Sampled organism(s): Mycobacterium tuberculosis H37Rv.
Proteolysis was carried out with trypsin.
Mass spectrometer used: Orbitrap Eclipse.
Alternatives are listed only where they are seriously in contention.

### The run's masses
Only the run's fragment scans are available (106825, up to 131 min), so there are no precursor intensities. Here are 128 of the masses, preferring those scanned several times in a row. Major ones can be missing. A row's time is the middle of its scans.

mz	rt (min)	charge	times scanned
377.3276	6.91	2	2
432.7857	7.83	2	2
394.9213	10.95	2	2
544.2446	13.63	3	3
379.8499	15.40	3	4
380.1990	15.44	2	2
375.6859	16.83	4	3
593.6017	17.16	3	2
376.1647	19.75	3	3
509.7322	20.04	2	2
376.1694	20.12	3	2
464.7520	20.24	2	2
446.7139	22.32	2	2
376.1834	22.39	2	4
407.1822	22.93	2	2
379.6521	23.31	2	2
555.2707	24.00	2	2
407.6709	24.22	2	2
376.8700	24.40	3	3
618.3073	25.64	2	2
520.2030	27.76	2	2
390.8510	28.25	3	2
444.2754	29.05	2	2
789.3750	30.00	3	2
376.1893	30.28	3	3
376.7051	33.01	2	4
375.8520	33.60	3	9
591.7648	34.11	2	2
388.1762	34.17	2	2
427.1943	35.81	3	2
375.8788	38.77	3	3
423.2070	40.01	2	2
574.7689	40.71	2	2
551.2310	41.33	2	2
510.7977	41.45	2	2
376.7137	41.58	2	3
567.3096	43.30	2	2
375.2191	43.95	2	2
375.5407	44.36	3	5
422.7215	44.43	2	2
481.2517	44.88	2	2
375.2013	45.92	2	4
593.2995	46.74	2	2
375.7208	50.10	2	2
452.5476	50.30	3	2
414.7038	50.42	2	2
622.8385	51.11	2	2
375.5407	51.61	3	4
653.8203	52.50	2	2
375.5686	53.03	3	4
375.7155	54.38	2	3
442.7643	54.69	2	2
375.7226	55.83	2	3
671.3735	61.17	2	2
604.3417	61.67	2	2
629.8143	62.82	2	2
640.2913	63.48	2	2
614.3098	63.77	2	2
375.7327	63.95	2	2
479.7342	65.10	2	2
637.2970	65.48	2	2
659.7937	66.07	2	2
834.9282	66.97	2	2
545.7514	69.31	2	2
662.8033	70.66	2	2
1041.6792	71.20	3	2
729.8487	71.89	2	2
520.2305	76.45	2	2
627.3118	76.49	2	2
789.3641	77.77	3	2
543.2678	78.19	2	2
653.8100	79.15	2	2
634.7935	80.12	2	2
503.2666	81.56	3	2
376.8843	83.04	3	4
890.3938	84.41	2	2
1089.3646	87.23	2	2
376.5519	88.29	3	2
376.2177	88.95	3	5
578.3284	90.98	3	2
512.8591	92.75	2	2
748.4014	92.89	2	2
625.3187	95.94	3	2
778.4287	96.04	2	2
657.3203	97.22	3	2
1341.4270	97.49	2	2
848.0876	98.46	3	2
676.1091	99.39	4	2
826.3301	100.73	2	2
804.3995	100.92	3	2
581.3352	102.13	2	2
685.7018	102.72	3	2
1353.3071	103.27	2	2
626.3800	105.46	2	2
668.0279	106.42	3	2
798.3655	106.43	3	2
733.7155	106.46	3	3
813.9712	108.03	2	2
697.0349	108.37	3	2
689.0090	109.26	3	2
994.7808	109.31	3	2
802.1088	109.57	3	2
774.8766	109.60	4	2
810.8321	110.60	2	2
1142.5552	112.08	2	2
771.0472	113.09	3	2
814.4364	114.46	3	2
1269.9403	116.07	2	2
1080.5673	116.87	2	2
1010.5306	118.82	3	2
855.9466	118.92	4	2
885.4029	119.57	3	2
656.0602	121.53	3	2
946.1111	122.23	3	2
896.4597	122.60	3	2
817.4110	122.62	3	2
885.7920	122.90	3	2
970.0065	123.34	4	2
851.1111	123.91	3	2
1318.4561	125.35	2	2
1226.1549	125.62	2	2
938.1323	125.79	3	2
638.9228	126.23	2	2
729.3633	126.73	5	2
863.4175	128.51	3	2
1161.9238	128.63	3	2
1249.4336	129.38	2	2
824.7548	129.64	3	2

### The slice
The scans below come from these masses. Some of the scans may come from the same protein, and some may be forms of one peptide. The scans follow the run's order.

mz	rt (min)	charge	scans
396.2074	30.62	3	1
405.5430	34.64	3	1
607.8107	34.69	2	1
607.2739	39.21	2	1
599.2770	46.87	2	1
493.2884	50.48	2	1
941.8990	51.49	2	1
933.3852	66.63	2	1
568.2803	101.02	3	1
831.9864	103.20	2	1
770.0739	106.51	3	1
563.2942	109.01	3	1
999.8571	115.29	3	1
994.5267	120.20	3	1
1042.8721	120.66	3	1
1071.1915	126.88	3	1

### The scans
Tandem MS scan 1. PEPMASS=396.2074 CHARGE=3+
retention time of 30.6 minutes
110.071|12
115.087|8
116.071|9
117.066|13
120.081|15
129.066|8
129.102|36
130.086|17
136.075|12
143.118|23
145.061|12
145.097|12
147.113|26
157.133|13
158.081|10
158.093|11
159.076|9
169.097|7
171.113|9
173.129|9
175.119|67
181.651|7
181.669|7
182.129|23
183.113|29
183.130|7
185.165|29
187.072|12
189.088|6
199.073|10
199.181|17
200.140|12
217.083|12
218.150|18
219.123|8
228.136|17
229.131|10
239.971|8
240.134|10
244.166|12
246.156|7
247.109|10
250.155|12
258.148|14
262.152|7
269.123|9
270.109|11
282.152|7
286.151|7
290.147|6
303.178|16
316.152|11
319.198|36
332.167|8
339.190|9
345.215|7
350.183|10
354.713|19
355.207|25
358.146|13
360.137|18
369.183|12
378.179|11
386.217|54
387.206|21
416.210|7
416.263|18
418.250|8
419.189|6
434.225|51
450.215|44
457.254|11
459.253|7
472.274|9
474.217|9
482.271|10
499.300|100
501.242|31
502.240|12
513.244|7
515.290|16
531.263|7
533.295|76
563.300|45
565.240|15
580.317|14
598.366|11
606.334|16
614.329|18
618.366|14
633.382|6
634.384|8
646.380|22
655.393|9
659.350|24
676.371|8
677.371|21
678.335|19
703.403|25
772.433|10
Possible peptides: {"VADELGSPDRK": 0.90}
Interpreted peaks: 147.113: y1; 515.290: y4; 258.148: y4^2; 659.350: y6; 772.433: y7; 171.113: b2; 129.102: y1-H2O; 130.086: y1-NH3; 143.118: a2

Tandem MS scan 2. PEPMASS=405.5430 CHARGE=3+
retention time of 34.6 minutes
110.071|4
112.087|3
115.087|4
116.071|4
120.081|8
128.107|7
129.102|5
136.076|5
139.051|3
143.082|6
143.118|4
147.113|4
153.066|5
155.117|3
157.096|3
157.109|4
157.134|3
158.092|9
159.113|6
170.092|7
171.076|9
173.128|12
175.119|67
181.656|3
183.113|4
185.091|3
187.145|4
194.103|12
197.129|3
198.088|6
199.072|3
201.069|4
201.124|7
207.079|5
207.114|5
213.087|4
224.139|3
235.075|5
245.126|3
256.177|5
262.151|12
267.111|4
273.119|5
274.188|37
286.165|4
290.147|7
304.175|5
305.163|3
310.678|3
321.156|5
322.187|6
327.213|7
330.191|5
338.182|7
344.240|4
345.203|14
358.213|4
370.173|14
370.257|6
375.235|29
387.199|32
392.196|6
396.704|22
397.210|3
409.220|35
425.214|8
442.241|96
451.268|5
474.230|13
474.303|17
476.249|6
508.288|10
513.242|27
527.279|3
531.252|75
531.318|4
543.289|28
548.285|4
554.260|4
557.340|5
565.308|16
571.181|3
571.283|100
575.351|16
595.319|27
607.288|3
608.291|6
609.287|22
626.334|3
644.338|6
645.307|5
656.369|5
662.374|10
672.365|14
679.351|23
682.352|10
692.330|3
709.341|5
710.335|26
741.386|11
Possible peptides: {"RVADELGSPDR": 0.99}
Interpreted peaks: 175.119: y1; 290.147: y2; 387.199: y3; 194.103: y3^2; 474.230: y4; 531.252: y5; 644.338: y6; 256.177: b2; 327.213: b3; 442.241: b4; 571.283: b5; 741.386: b7; 157.109: y1-H2O; 158.092: y1-NH3; 273.119: y2-NH3; 370.173: y3-NH3; 513.242: y5-H2O; 120.081: b2-NH3^2; 425.214: b4-NH3; 554.260: b5-NH3; 543.289: a5; 157.096: int SP-CO; 185.091: int SP; 213.087: int PD; 112.087: imm(R-NH3)
Probable co-eluting peptide: QSSVSFR, charge 2, m/z 405.71; its peaks: 322.187: y2; 409.220: y3; 508.288: y4; 595.319: y5; 682.352: y6

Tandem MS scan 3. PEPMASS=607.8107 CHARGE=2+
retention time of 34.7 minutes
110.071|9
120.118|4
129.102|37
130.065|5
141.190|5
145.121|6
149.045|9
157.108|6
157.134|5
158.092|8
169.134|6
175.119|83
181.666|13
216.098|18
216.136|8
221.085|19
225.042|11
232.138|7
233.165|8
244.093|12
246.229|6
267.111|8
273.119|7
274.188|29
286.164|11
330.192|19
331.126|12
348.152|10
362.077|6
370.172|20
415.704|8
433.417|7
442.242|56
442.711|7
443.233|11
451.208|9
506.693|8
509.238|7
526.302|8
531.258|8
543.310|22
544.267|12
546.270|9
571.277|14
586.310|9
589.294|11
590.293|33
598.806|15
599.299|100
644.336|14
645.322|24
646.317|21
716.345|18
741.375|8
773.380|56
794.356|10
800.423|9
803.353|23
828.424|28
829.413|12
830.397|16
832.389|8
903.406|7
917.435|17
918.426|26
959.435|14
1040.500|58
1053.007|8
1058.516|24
Same neutral mass as scan 2, in a different charge state and at about the same time. The peaks in common include scan 2's b4, b5, b7, y1, y5 and y6.
Possible peptides: {"RVADELGSPDR": 0.99}
Interpreted peaks: 175.119: y1; 531.258: y5; 644.336: y6; 773.380: y7; 959.435: y9; 1058.516: y10; 442.242: b4; 571.277: b5; 741.375: b7; 828.424: b8; 1040.500: b10; 157.108: y1-H2O; 158.092: y1-NH3; 273.119: y2-NH3; 370.172: y3-NH3; 800.423: a8; 598.806: prec-H2O^2; 599.299: prec-NH3^2
Probable co-eluting peptide: SKGEAGTGDVSNATTHMR, charge 3, m/z 606.95; its peaks: 216.136: b2; 544.267: y4; 716.345: y6; 803.353: b9; 830.397: y7

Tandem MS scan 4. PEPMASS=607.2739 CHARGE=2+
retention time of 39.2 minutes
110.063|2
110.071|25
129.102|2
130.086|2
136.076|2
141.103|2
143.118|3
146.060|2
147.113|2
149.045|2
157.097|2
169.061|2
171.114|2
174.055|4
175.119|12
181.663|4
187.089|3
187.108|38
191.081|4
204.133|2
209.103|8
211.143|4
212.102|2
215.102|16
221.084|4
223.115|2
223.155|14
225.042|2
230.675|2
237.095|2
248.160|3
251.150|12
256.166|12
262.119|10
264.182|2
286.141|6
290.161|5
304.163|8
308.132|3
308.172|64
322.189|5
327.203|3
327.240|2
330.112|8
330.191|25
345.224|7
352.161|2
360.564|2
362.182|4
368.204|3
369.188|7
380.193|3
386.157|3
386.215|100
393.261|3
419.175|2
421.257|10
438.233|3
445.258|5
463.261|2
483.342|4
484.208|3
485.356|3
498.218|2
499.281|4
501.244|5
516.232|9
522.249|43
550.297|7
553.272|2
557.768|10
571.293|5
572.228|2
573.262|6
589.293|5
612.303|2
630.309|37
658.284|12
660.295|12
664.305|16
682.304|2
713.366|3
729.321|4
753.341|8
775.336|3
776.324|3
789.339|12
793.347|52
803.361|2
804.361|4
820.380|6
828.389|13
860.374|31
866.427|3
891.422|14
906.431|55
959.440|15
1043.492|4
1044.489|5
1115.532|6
Possible peptides: {"EAM[Oxidation]IAEDYQK": 0.90}
Interpreted peaks: 147.113: y1; 438.233: y3; 682.304: y5; 753.341: y6; 866.427: y7; 776.324: b7; 129.102: y1-H2O; 130.086: y1-NH3; 330.112: b3-H2O; 136.076: imm(Y)
Probable co-eluting peptide: VAHIEYDPNR, charge 2, m/z 607.30; its peaks: 171.114: b2; 175.119: y1; 308.172: b3; 386.215: y3; 421.257: b4; 501.244: y4; 550.297: b5; 664.305: y5; 713.366: b6; 793.347: y6; 828.389: b7; 906.431: y7; 1043.492: y8

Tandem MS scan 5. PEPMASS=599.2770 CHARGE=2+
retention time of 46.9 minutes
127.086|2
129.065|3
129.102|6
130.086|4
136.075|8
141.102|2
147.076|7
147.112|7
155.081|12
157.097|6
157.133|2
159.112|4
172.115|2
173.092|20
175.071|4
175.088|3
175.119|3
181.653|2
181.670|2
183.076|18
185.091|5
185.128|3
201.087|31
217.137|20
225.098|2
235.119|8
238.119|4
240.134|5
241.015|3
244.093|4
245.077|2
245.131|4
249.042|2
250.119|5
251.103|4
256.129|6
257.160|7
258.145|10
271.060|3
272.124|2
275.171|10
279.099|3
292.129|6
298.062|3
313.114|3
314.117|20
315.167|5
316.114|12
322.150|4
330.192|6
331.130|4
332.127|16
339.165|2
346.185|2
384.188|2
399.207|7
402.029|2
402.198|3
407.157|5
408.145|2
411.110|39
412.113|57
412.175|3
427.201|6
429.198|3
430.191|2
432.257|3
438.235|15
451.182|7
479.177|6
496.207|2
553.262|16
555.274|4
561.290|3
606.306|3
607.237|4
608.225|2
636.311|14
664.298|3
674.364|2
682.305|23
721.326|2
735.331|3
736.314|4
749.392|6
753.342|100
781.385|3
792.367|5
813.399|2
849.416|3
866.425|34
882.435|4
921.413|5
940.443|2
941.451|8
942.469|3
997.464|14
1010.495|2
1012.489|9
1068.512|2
Against scan 4, this peptide measures about 15.99 Da lighter. The peaks in common include scan 4's y1, y3, y5, y6 and y7.
Possible peptides: {"EAMIAEDYQK": 0.99}
Interpreted peaks: 147.112: y1; 275.171: y2; 438.235: y3; 553.262: y4; 682.305: y5; 753.342: y6; 866.425: y7; 997.464: y8; 1068.512: y9; 201.087: b2; 332.127: b3; 129.102: y1-H2O; 130.086: y1-NH3; 257.160: y2-H2O; 258.145: y2-NH3; 664.298: y5-H2O; 735.331: y6-H2O; 736.314: y6-NH3; 183.076: b2-H2O; 314.117: b3-H2O; 427.201: b4-H2O; 173.092: a2; 157.133: int IA-CO; 185.128: int IA; 217.137: int MI-CO; 245.077: int ED; 245.131: int MI; 251.103: int DY-CO; 279.099: int DY; 292.129: int YQ; 316.114: int AED; 429.198: int IAED; 479.177: int AEDY; 136.075: imm(Y)
Probable co-eluting peptide: NYEADLSAC[Carbamidomethyl]R, charge 2, m/z 599.76; its peaks: 175.119: y1; 407.157: b3; 606.306: y5; 721.326: y6; 792.367: y7; 921.413: y8

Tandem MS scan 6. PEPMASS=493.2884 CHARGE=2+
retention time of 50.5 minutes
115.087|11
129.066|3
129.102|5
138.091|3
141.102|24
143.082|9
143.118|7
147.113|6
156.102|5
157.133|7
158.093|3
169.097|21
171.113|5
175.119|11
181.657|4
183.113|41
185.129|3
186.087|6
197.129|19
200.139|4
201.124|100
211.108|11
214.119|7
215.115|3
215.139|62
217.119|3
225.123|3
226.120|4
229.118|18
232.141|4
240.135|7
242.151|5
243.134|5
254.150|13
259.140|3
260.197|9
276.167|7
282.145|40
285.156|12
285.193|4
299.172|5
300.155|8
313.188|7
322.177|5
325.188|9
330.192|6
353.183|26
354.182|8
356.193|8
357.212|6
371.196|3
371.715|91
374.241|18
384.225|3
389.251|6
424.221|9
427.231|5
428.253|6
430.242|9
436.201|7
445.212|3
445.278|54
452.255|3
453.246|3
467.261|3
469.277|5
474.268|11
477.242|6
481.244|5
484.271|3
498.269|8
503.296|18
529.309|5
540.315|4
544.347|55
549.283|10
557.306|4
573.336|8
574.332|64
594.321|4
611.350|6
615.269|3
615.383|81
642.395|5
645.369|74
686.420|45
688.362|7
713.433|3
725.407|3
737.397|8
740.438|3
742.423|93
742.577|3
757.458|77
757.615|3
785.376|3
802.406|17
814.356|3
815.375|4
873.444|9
Possible peptides: {"EVAAAVANIK": 0.99}
Interpreted peaks: 147.113: y1; 260.197: y2; 374.241: y3; 445.278: y4; 544.347: y5; 615.383: y6; 686.420: y7; 757.458: y8; 229.118: b2; 300.155: b3; 371.196: b4; 129.102: y1-H2O; 357.212: y3-NH3; 428.253: y4-NH3; 740.438: y8-NH3; 211.108: b2-H2O; 282.145: b3-H2O; 353.183: b4-H2O; 424.221: b5-H2O; 594.321: b7-H2O; 201.124: a2; 214.119: int AAA; 242.151: int VAA; 285.156: int VAN; 313.188: int VAAA; 356.193: int AVAN
Probable co-eluting peptide: LANDVLEGR, charge 2, m/z 493.77; its peaks: 175.119: y1; 185.129: b2; 232.141: y2; 299.172: b3; 474.268: y4; 573.336: y5; 688.362: y6; 802.406: y7; 873.444: y8

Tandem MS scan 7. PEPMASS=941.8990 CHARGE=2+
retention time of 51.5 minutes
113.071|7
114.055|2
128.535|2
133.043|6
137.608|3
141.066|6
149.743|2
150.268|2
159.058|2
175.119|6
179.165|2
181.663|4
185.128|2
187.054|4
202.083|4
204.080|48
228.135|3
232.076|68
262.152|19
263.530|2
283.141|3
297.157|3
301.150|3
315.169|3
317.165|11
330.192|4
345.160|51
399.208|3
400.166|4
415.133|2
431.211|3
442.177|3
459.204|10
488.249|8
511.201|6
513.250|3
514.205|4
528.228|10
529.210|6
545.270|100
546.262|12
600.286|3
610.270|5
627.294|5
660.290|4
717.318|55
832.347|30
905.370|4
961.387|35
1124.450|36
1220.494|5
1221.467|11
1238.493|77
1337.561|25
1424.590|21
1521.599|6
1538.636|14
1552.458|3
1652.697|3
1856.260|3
Possible peptides: {"C[Carbamidomethyl]AINSVNYEDGDGPESR": 0.99}
Interpreted peaks: 175.119: y1; 262.152: y2; 488.249: y4; 545.270: y5; 660.290: y6; 717.318: y7; 832.347: y8; 961.387: y9; 1124.450: y10; 1238.493: y11; 1337.561: y12; 1424.590: y13; 1538.636: y14; 232.076: b2; 345.160: b3; 459.204: b4; 1220.494: y11-H2O; 1221.467: y11-NH3; 1521.599: y14-NH3; 442.177: b4-NH3; 528.228: b5-H2O; 529.210: b5-NH3; 627.294: b6-H2O; 133.043: a1; 204.080: a2; 317.165: a3; 431.211: a4; 185.128: int AI; 202.083: int NS; 228.135: int IN; 283.141: int NSV-H2O; 297.157: int INS-H2O; 301.150: int NSV; 315.169: int INS

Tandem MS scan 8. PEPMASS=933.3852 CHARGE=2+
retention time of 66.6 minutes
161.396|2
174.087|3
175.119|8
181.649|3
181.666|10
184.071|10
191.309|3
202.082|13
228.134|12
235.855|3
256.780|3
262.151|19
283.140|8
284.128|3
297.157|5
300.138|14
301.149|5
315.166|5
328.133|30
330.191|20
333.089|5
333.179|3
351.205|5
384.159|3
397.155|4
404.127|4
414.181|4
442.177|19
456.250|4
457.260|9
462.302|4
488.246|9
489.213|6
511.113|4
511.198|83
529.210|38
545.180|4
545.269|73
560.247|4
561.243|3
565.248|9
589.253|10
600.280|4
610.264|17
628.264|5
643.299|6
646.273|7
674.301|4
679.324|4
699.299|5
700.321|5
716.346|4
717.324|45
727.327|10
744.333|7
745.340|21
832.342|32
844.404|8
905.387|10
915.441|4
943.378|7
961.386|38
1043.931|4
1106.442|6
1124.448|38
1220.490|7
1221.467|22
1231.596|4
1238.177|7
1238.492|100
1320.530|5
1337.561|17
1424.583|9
Relative to scan 7, this peptide measures about 17.03 Da lighter. Shared peaks include that scan's y5, y7, y8, y9, y10, y11, y12 and y13. Shifted by that mass: that scan's b3 to 328.133, b4 to 442.177.
Possible peptides: {"C[Pyro-carbamidomethyl]AINSVNYEDGDGPESR": 0.70}
Interpreted peaks: 175.119: y1; 262.151: y2; 488.246: y4; 545.269: y5; 717.324: y7; 832.342: y8; 961.386: y9; 1124.448: y10; 1238.492: y11; 1337.561: y12; 1424.583: y13; 328.133: b3; 442.177: b4; 529.210: b5; 905.387: b8; 699.299: y7-H2O; 943.378: y9-H2O; 1106.442: y10-H2O; 1220.490: y11-H2O; 1221.467: y11-NH3; 1320.530: y12-NH3; 511.198: b5-H2O; 610.264: b6-H2O; 300.138: a3; 414.181: a4; 174.087: int NS-CO; 184.071: int NS-H2O; 202.082: int NS; 228.134: int IN; 283.140: int NSV-H2O; 297.157: int INS-H2O; 301.149: int NSV; 315.166: int INS

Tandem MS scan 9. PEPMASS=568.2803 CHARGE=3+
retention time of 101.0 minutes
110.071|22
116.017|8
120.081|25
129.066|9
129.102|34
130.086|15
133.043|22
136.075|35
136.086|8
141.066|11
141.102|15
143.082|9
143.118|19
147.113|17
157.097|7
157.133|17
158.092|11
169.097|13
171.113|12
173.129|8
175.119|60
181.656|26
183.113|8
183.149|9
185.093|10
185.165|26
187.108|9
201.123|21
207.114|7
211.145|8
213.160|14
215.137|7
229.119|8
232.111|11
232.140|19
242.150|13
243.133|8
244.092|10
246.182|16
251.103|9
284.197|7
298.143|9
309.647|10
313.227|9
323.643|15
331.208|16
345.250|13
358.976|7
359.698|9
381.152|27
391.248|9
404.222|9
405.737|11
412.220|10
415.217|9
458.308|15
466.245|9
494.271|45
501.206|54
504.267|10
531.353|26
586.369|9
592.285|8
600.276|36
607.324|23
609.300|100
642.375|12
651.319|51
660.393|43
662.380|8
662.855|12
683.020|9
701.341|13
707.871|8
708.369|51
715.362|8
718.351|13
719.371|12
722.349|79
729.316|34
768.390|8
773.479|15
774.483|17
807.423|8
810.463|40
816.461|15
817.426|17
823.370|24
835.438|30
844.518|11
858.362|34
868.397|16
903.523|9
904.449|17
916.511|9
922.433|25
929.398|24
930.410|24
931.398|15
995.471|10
Possible peptides: {"DGAHLLDLC[Carbamidomethyl]VDYVGR": 0.99}
Interpreted peaks: 175.119: y1; 232.140: y2; 331.208: y3; 494.271: y4; 609.300: y5; 708.369: y6; 868.397: y7; 244.092: b3; 381.152: b4; 607.324: b6; 722.349: b7; 835.438: b8; 995.471: b9; 158.092: y1-NH3; 817.426: b8-H2O; 110.071: imm(H); 133.043: imm(C(cam)); 136.075: imm(Y)

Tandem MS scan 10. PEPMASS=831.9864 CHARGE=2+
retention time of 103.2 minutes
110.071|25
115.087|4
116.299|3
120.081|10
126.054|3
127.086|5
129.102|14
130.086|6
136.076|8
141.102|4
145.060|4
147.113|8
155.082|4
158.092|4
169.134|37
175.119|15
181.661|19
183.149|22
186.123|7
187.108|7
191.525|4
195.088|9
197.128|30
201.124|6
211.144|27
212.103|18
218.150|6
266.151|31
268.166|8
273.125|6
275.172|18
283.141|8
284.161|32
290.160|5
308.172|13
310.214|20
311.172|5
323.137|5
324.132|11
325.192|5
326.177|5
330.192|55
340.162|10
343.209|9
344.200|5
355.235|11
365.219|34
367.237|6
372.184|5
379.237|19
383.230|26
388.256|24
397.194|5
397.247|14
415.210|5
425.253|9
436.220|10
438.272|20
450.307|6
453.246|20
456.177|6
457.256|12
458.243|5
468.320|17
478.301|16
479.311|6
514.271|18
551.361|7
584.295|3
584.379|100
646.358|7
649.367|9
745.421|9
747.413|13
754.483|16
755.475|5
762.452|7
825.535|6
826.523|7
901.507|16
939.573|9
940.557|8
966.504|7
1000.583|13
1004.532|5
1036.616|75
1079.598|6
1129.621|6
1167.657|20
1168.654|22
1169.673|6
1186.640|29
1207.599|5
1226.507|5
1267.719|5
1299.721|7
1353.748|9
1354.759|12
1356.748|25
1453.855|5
Possible peptides: {"IPVSVMPNAGLPVLGAK": 0.99}
Interpreted peaks: 147.113: y1; 218.150: y2; 275.172: y3; 388.256: y4; 584.379: y6; 754.483: y8; 939.573: y10; 1036.616: y11; 1167.657: y12; 1353.748: y14; 211.144: b2; 310.214: b3; 397.247: b4; 966.504: b10; 1079.598: b11; 129.102: y1-H2O; 130.086: y1-NH3; 201.124: y2-NH3; 379.237: b4-H2O; 478.301: b5-H2O; 183.149: a2; 266.151: int PVS-H2O; 268.166: int GLP; 283.141: int PNA; 284.161: int PVS; 340.162: int PNAG; 367.237: int GLPV; 383.230: int PVSV; 438.272: int PVLGA; 453.246: int PNAGL; 514.271: int PVSVM; 1168.654: y12 13C; 1354.759: y14 13C
Probable co-eluting peptide: VAHGIGEVSEAALALAR, charge 2, m/z 832.46; its peaks: 175.119: y1; 308.172: b3; 901.507: y9; 1000.583: y10; 1129.621: y11; 1186.640: y12; 1299.721: y13; 1356.748: y14

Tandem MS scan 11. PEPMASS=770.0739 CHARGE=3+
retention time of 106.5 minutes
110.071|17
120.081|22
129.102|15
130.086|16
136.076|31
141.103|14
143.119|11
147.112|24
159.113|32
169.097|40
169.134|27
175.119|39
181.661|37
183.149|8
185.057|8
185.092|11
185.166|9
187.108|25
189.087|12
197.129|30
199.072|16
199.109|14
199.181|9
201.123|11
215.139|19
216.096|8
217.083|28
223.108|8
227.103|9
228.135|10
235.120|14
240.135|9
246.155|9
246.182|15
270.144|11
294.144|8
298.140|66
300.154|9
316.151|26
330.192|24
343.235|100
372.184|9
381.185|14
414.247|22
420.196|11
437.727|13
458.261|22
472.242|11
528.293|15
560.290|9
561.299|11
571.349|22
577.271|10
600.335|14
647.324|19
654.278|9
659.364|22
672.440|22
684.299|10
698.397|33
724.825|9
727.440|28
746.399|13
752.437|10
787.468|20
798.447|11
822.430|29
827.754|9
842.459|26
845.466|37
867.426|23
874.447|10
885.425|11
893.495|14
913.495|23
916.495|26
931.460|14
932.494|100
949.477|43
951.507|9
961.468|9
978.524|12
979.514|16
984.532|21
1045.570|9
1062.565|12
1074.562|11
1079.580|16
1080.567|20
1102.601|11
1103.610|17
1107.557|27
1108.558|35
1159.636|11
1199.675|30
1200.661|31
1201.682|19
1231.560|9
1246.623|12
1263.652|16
Possible peptides: {"HPDVQTTLGLSNISFGLNPAAR": 0.99}
Interpreted peaks: 175.119: y1; 246.155: y2; 414.247: y4; 528.293: y5; 698.397: y7; 845.466: y8; 932.494: y9; 1045.570: y10; 1159.636: y11; 235.120: b2; 577.271: b5; 949.477: b9; 1062.565: b10; 1263.652: b12; 381.185: b7-H2O^2; 874.447: b8-H2O; 437.727: b8-H2O^2; 931.460: b9-H2O; 1246.623: b12-NH3; 240.135: int PAA; 110.071: imm(H); 120.081: imm(F)

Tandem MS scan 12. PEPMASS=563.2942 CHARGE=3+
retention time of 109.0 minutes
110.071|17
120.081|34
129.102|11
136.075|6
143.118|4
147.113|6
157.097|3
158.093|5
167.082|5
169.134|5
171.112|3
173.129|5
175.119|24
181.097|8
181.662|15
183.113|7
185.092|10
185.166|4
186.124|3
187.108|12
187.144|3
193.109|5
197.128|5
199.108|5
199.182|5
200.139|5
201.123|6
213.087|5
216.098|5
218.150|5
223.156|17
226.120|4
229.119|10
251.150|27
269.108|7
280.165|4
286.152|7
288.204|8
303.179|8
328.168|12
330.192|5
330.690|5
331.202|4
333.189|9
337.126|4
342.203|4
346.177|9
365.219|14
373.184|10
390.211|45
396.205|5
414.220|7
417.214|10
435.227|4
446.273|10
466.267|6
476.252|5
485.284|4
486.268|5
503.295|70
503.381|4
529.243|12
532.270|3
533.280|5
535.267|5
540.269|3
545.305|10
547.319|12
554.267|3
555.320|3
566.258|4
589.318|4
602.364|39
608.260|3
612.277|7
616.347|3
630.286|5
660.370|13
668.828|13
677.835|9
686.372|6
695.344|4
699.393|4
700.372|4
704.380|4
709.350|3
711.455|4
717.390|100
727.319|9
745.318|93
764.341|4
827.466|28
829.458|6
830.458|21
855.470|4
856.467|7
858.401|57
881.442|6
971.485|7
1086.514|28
Possible peptides: {"HLYDTDLLDVLSQR": 0.99}
Interpreted peaks: 175.119: y1; 303.179: y2; 390.211: y3; 503.295: y4; 602.364: y5; 717.390: y6; 251.150: b2; 529.243: b4; 630.286: b5; 745.318: b6; 858.401: b7; 971.485: b8; 1086.514: b9; 158.093: y1-NH3; 286.152: y2-NH3; 373.184: y3-NH3; 485.284: y4-H2O; 486.268: y4-NH3; 396.205: b3-H2O; 612.277: b5-H2O; 223.156: a2; 173.129: int LS-CO; 183.113: int LS-H2O; 201.123: int LS; 216.098: int SQ; 229.119: int DL; 342.203: int DLL; 110.071: imm(H); 136.075: imm(Y)

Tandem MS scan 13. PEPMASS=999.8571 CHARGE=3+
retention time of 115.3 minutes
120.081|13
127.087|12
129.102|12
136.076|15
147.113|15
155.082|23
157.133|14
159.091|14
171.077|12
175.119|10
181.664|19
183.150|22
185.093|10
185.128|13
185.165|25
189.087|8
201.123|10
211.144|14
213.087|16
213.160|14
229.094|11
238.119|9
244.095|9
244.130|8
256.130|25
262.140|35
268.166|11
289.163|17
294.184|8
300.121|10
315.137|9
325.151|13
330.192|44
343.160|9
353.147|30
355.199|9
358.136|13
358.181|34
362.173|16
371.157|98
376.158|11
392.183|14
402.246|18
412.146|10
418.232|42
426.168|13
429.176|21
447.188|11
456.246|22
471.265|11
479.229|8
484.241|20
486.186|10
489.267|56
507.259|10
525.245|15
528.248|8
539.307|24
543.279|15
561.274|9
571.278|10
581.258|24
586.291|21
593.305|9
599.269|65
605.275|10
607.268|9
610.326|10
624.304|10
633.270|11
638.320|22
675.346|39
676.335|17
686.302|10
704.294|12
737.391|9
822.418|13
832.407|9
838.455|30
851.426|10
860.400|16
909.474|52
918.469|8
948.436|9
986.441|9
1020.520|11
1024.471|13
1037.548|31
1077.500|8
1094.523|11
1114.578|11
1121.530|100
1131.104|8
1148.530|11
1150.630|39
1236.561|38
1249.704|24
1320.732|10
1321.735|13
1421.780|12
Possible peptides: {"LATSSTLPIM[Oxidation]LDSTETAVLQAGLEHLGGR": 0.90}
Interpreted peaks: 175.119: y1; 289.163: y3; 402.246: y4; 539.307: y5; 838.455: y8; 909.474: y9; 1037.548: y10; 1150.630: y11; 1249.704: y12; 1320.732: y13; 1421.780: y14; 185.128: b2; 1020.520: y10-NH3; 918.469: y18-H2O^2; 268.166: b3-H2O; 355.199: b4-H2O; 543.279: b6-H2O; 157.133: a2; 1321.735: y13 13C
Probable co-eluting peptide: VLYDFVNNEALPGTDIDPDSFWAGVDK, charge 3, m/z 999.81; its peaks: 147.113: y1; 213.160: b2; 262.140: y2; 418.232: y4; 489.267: y5; 638.320: b5; 675.346: y6; 737.391: b6; 822.418: y7; 851.426: b7; 1024.471: y9; 1094.523: b9; 1121.530: y10; 1236.561: y11

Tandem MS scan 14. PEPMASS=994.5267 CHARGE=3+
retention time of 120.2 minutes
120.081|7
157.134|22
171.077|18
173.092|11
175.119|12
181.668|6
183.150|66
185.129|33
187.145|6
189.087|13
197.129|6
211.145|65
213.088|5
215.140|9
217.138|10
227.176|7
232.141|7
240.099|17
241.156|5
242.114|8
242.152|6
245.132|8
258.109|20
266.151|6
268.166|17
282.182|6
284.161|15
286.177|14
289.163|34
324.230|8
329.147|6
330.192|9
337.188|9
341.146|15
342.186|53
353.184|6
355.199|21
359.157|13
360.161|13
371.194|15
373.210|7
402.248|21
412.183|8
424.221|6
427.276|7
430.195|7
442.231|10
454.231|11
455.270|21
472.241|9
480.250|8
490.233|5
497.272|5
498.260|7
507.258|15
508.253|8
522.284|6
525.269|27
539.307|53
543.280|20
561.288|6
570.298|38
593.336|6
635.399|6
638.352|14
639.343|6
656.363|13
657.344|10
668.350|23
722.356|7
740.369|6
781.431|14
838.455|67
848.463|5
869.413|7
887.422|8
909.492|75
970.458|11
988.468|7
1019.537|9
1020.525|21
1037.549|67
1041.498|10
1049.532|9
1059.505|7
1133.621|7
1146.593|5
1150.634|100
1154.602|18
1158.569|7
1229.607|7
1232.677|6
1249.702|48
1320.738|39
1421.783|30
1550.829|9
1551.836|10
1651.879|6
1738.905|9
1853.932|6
Against scan 13, the neutral mass is about 15.99 Da lighter. The peaks in common include scan 13's y5, y8, y9, y10, y11, y12, y13 and y14.
Possible peptides: {"LATSSTLPIMLDSTETAVLQAGLEHLGGR": 0.99}
Interpreted peaks: 175.119: y1; 232.141: y2; 289.163: y3; 402.248: y4; 539.307: y5; 668.350: y6; 781.431: y7; 838.455: y8; 909.492: y9; 1037.549: y10; 1150.634: y11; 1249.702: y12; 1320.738: y13; 1421.783: y14; 1550.829: y15; 1651.879: y16; 1738.905: y17; 1853.932: y18; 1049.532: y20^2; 1154.602: y22^2; 185.129: b2; 286.177: b3; 373.210: b4; 561.288: b6; 522.284: y5-NH3; 1019.537: y10-H2O; 1020.525: y10-NH3; 1232.677: y12-NH3; 268.166: b3-H2O; 355.199: b4-H2O; 442.231: b5-H2O; 543.280: b6-H2O; 656.363: b7-H2O; 157.134: a2; 171.077: int TS-H2O; 173.092: int AT; 183.150: int LP-CO; 187.145: int TL-CO; 189.087: int TS; 197.129: int TL-H2O; 211.145: int LP; 215.140: int TL; 217.138: int IM-CO; 242.152: int LQ; 245.132: int IM; 324.230: int LPI; 342.186: int PIM; 360.161: int MLD; 371.194: int AGLE; 455.270: int LPIM; 570.298: int PIMLD; 1551.836: y15 13C

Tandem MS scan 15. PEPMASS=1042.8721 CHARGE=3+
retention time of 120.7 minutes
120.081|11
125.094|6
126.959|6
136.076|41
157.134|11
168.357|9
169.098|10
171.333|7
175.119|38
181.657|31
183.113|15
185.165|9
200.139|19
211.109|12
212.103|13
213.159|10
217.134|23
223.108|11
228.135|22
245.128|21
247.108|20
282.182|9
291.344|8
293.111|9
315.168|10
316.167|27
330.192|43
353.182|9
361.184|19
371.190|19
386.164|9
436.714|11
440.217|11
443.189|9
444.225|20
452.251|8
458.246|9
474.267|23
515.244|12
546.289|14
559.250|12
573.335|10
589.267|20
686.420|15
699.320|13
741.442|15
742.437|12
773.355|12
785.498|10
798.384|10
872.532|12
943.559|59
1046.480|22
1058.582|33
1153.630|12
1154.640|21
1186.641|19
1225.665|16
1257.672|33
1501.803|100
Possible peptides: {"QVSYEPSVSSLYTAIPFAQDASVLVIGER": 0.99}
Interpreted peaks: 175.119: y1; 361.184: y3; 474.267: y4; 573.335: y5; 686.420: y6; 785.498: y7; 872.532: y8; 943.559: y9; 1058.582: y10; 1186.641: y11; 1257.672: y12; 1501.803: y14; 228.135: b2; 315.168: b3; 211.109: b2-NH3; 589.267: b5-H2O; 773.355: b7-H2O; 1046.480: b10-H2O; 200.139: a2; 185.165: int VL-CO; 213.159: int VL; 217.134: int PF-CO; 245.128: int PF; 282.182: int AIP; 293.111: int YE; 316.167: int PFA; 371.190: int PSVS; 444.225: int PFAQ; 559.250: int PFAQD; 120.081: imm(F); 136.076: imm(Y)

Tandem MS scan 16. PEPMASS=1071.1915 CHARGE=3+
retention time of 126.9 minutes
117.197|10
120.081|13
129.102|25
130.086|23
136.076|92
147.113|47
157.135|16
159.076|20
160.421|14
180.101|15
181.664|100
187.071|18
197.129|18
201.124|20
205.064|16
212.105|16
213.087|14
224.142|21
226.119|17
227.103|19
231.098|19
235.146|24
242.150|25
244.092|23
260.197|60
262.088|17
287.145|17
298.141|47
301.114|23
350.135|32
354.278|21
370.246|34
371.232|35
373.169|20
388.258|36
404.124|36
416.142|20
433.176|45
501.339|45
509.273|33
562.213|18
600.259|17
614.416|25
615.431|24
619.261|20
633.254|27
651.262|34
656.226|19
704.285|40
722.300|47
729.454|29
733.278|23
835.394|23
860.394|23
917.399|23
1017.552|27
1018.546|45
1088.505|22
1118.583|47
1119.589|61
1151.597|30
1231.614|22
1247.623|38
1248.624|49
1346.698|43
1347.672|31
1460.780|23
Possible peptides: {"DAYTEAALGM[Oxidation]LDGGADAILVETC[Carbamidomethyl]QDLLQLK picked at isotope +1": 0.99}
Interpreted peaks: 147.113: y1; 260.197: y2; 388.258: y3; 501.339: y4; 614.416: y5; 729.454: y6; 1017.552: y8; 509.273: y8^2; 1118.583: y9; 1247.623: y10; 1346.698: y11; 187.071: b2; 350.135: b3; 651.262: b6; 722.300: b7; 835.394: b8; 129.102: y1-H2O; 130.086: y1-NH3; 370.246: y3-H2O; 371.232: y3-NH3; 433.176: b4-H2O; 562.213: b5-H2O; 633.254: b6-H2O; 704.285: b7-H2O; 159.076: a2; 205.064: int GM[Oxidation]; 213.087: int TE-H2O; 231.098: int TE; 242.150: int LQ; 244.092: int QD; 301.114: int DGGA; 373.169: int TEAA; 404.124: int C[Carbamidomethyl]QD; 136.076: imm(Y); 1119.589: y9 13C; 1248.624: y10 13C

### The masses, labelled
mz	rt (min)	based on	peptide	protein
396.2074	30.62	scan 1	VADELGSPDRK	metH
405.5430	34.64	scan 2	RVADELGSPDR	metH
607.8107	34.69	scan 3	RVADELGSPDR	metH
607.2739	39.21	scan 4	EAM[Oxidation]IAEDYQK	metH
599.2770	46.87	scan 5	EAMIAEDYQK	metH
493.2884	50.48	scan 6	EVAAAVANIK	metH
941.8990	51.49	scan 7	C[Carbamidomethyl]AINSVNYEDGDGPESR	metH
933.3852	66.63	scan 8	C[Pyro-carbamidomethyl]AINSVNYEDGDGPESR (uncertain)	metH, if the peptide is right
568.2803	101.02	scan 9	DGAHLLDLC[Carbamidomethyl]VDYVGR	metH
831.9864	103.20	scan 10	IPVSVMPNAGLPVLGAK	metH
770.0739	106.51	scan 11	HPDVQTTLGLSNISFGLNPAAR	metH
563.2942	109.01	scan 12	HLYDTDLLDVLSQR	metH
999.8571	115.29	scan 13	LATSSTLPIM[Oxidation]LDSTETAVLQAGLEHLGGR	metH
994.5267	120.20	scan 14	LATSSTLPIMLDSTETAVLQAGLEHLGGR	metH
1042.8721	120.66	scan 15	QVSYEPSVSSLYTAIPFAQDASVLVIGER	metH
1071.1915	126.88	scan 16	DAYTEAALGM[Oxidation]LDGGADAILVETC[Carbamidomethyl]QDLLQLK picked at isotope +1	metH

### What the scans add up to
- Scans 1, 2, 3, 4, 5, 6, 7, 9, 10, 11, 12, 13, 14, 15 and 16: 12 peptides of Methionine synthase (metH, O33259). These scans cover residues 7-20, 109-120, 146-175, 251-267, 307-316, 321-349, 360-369, 380-394, 407-452 and 540-561 of its 1192 residues. Scan 8 may belong here too.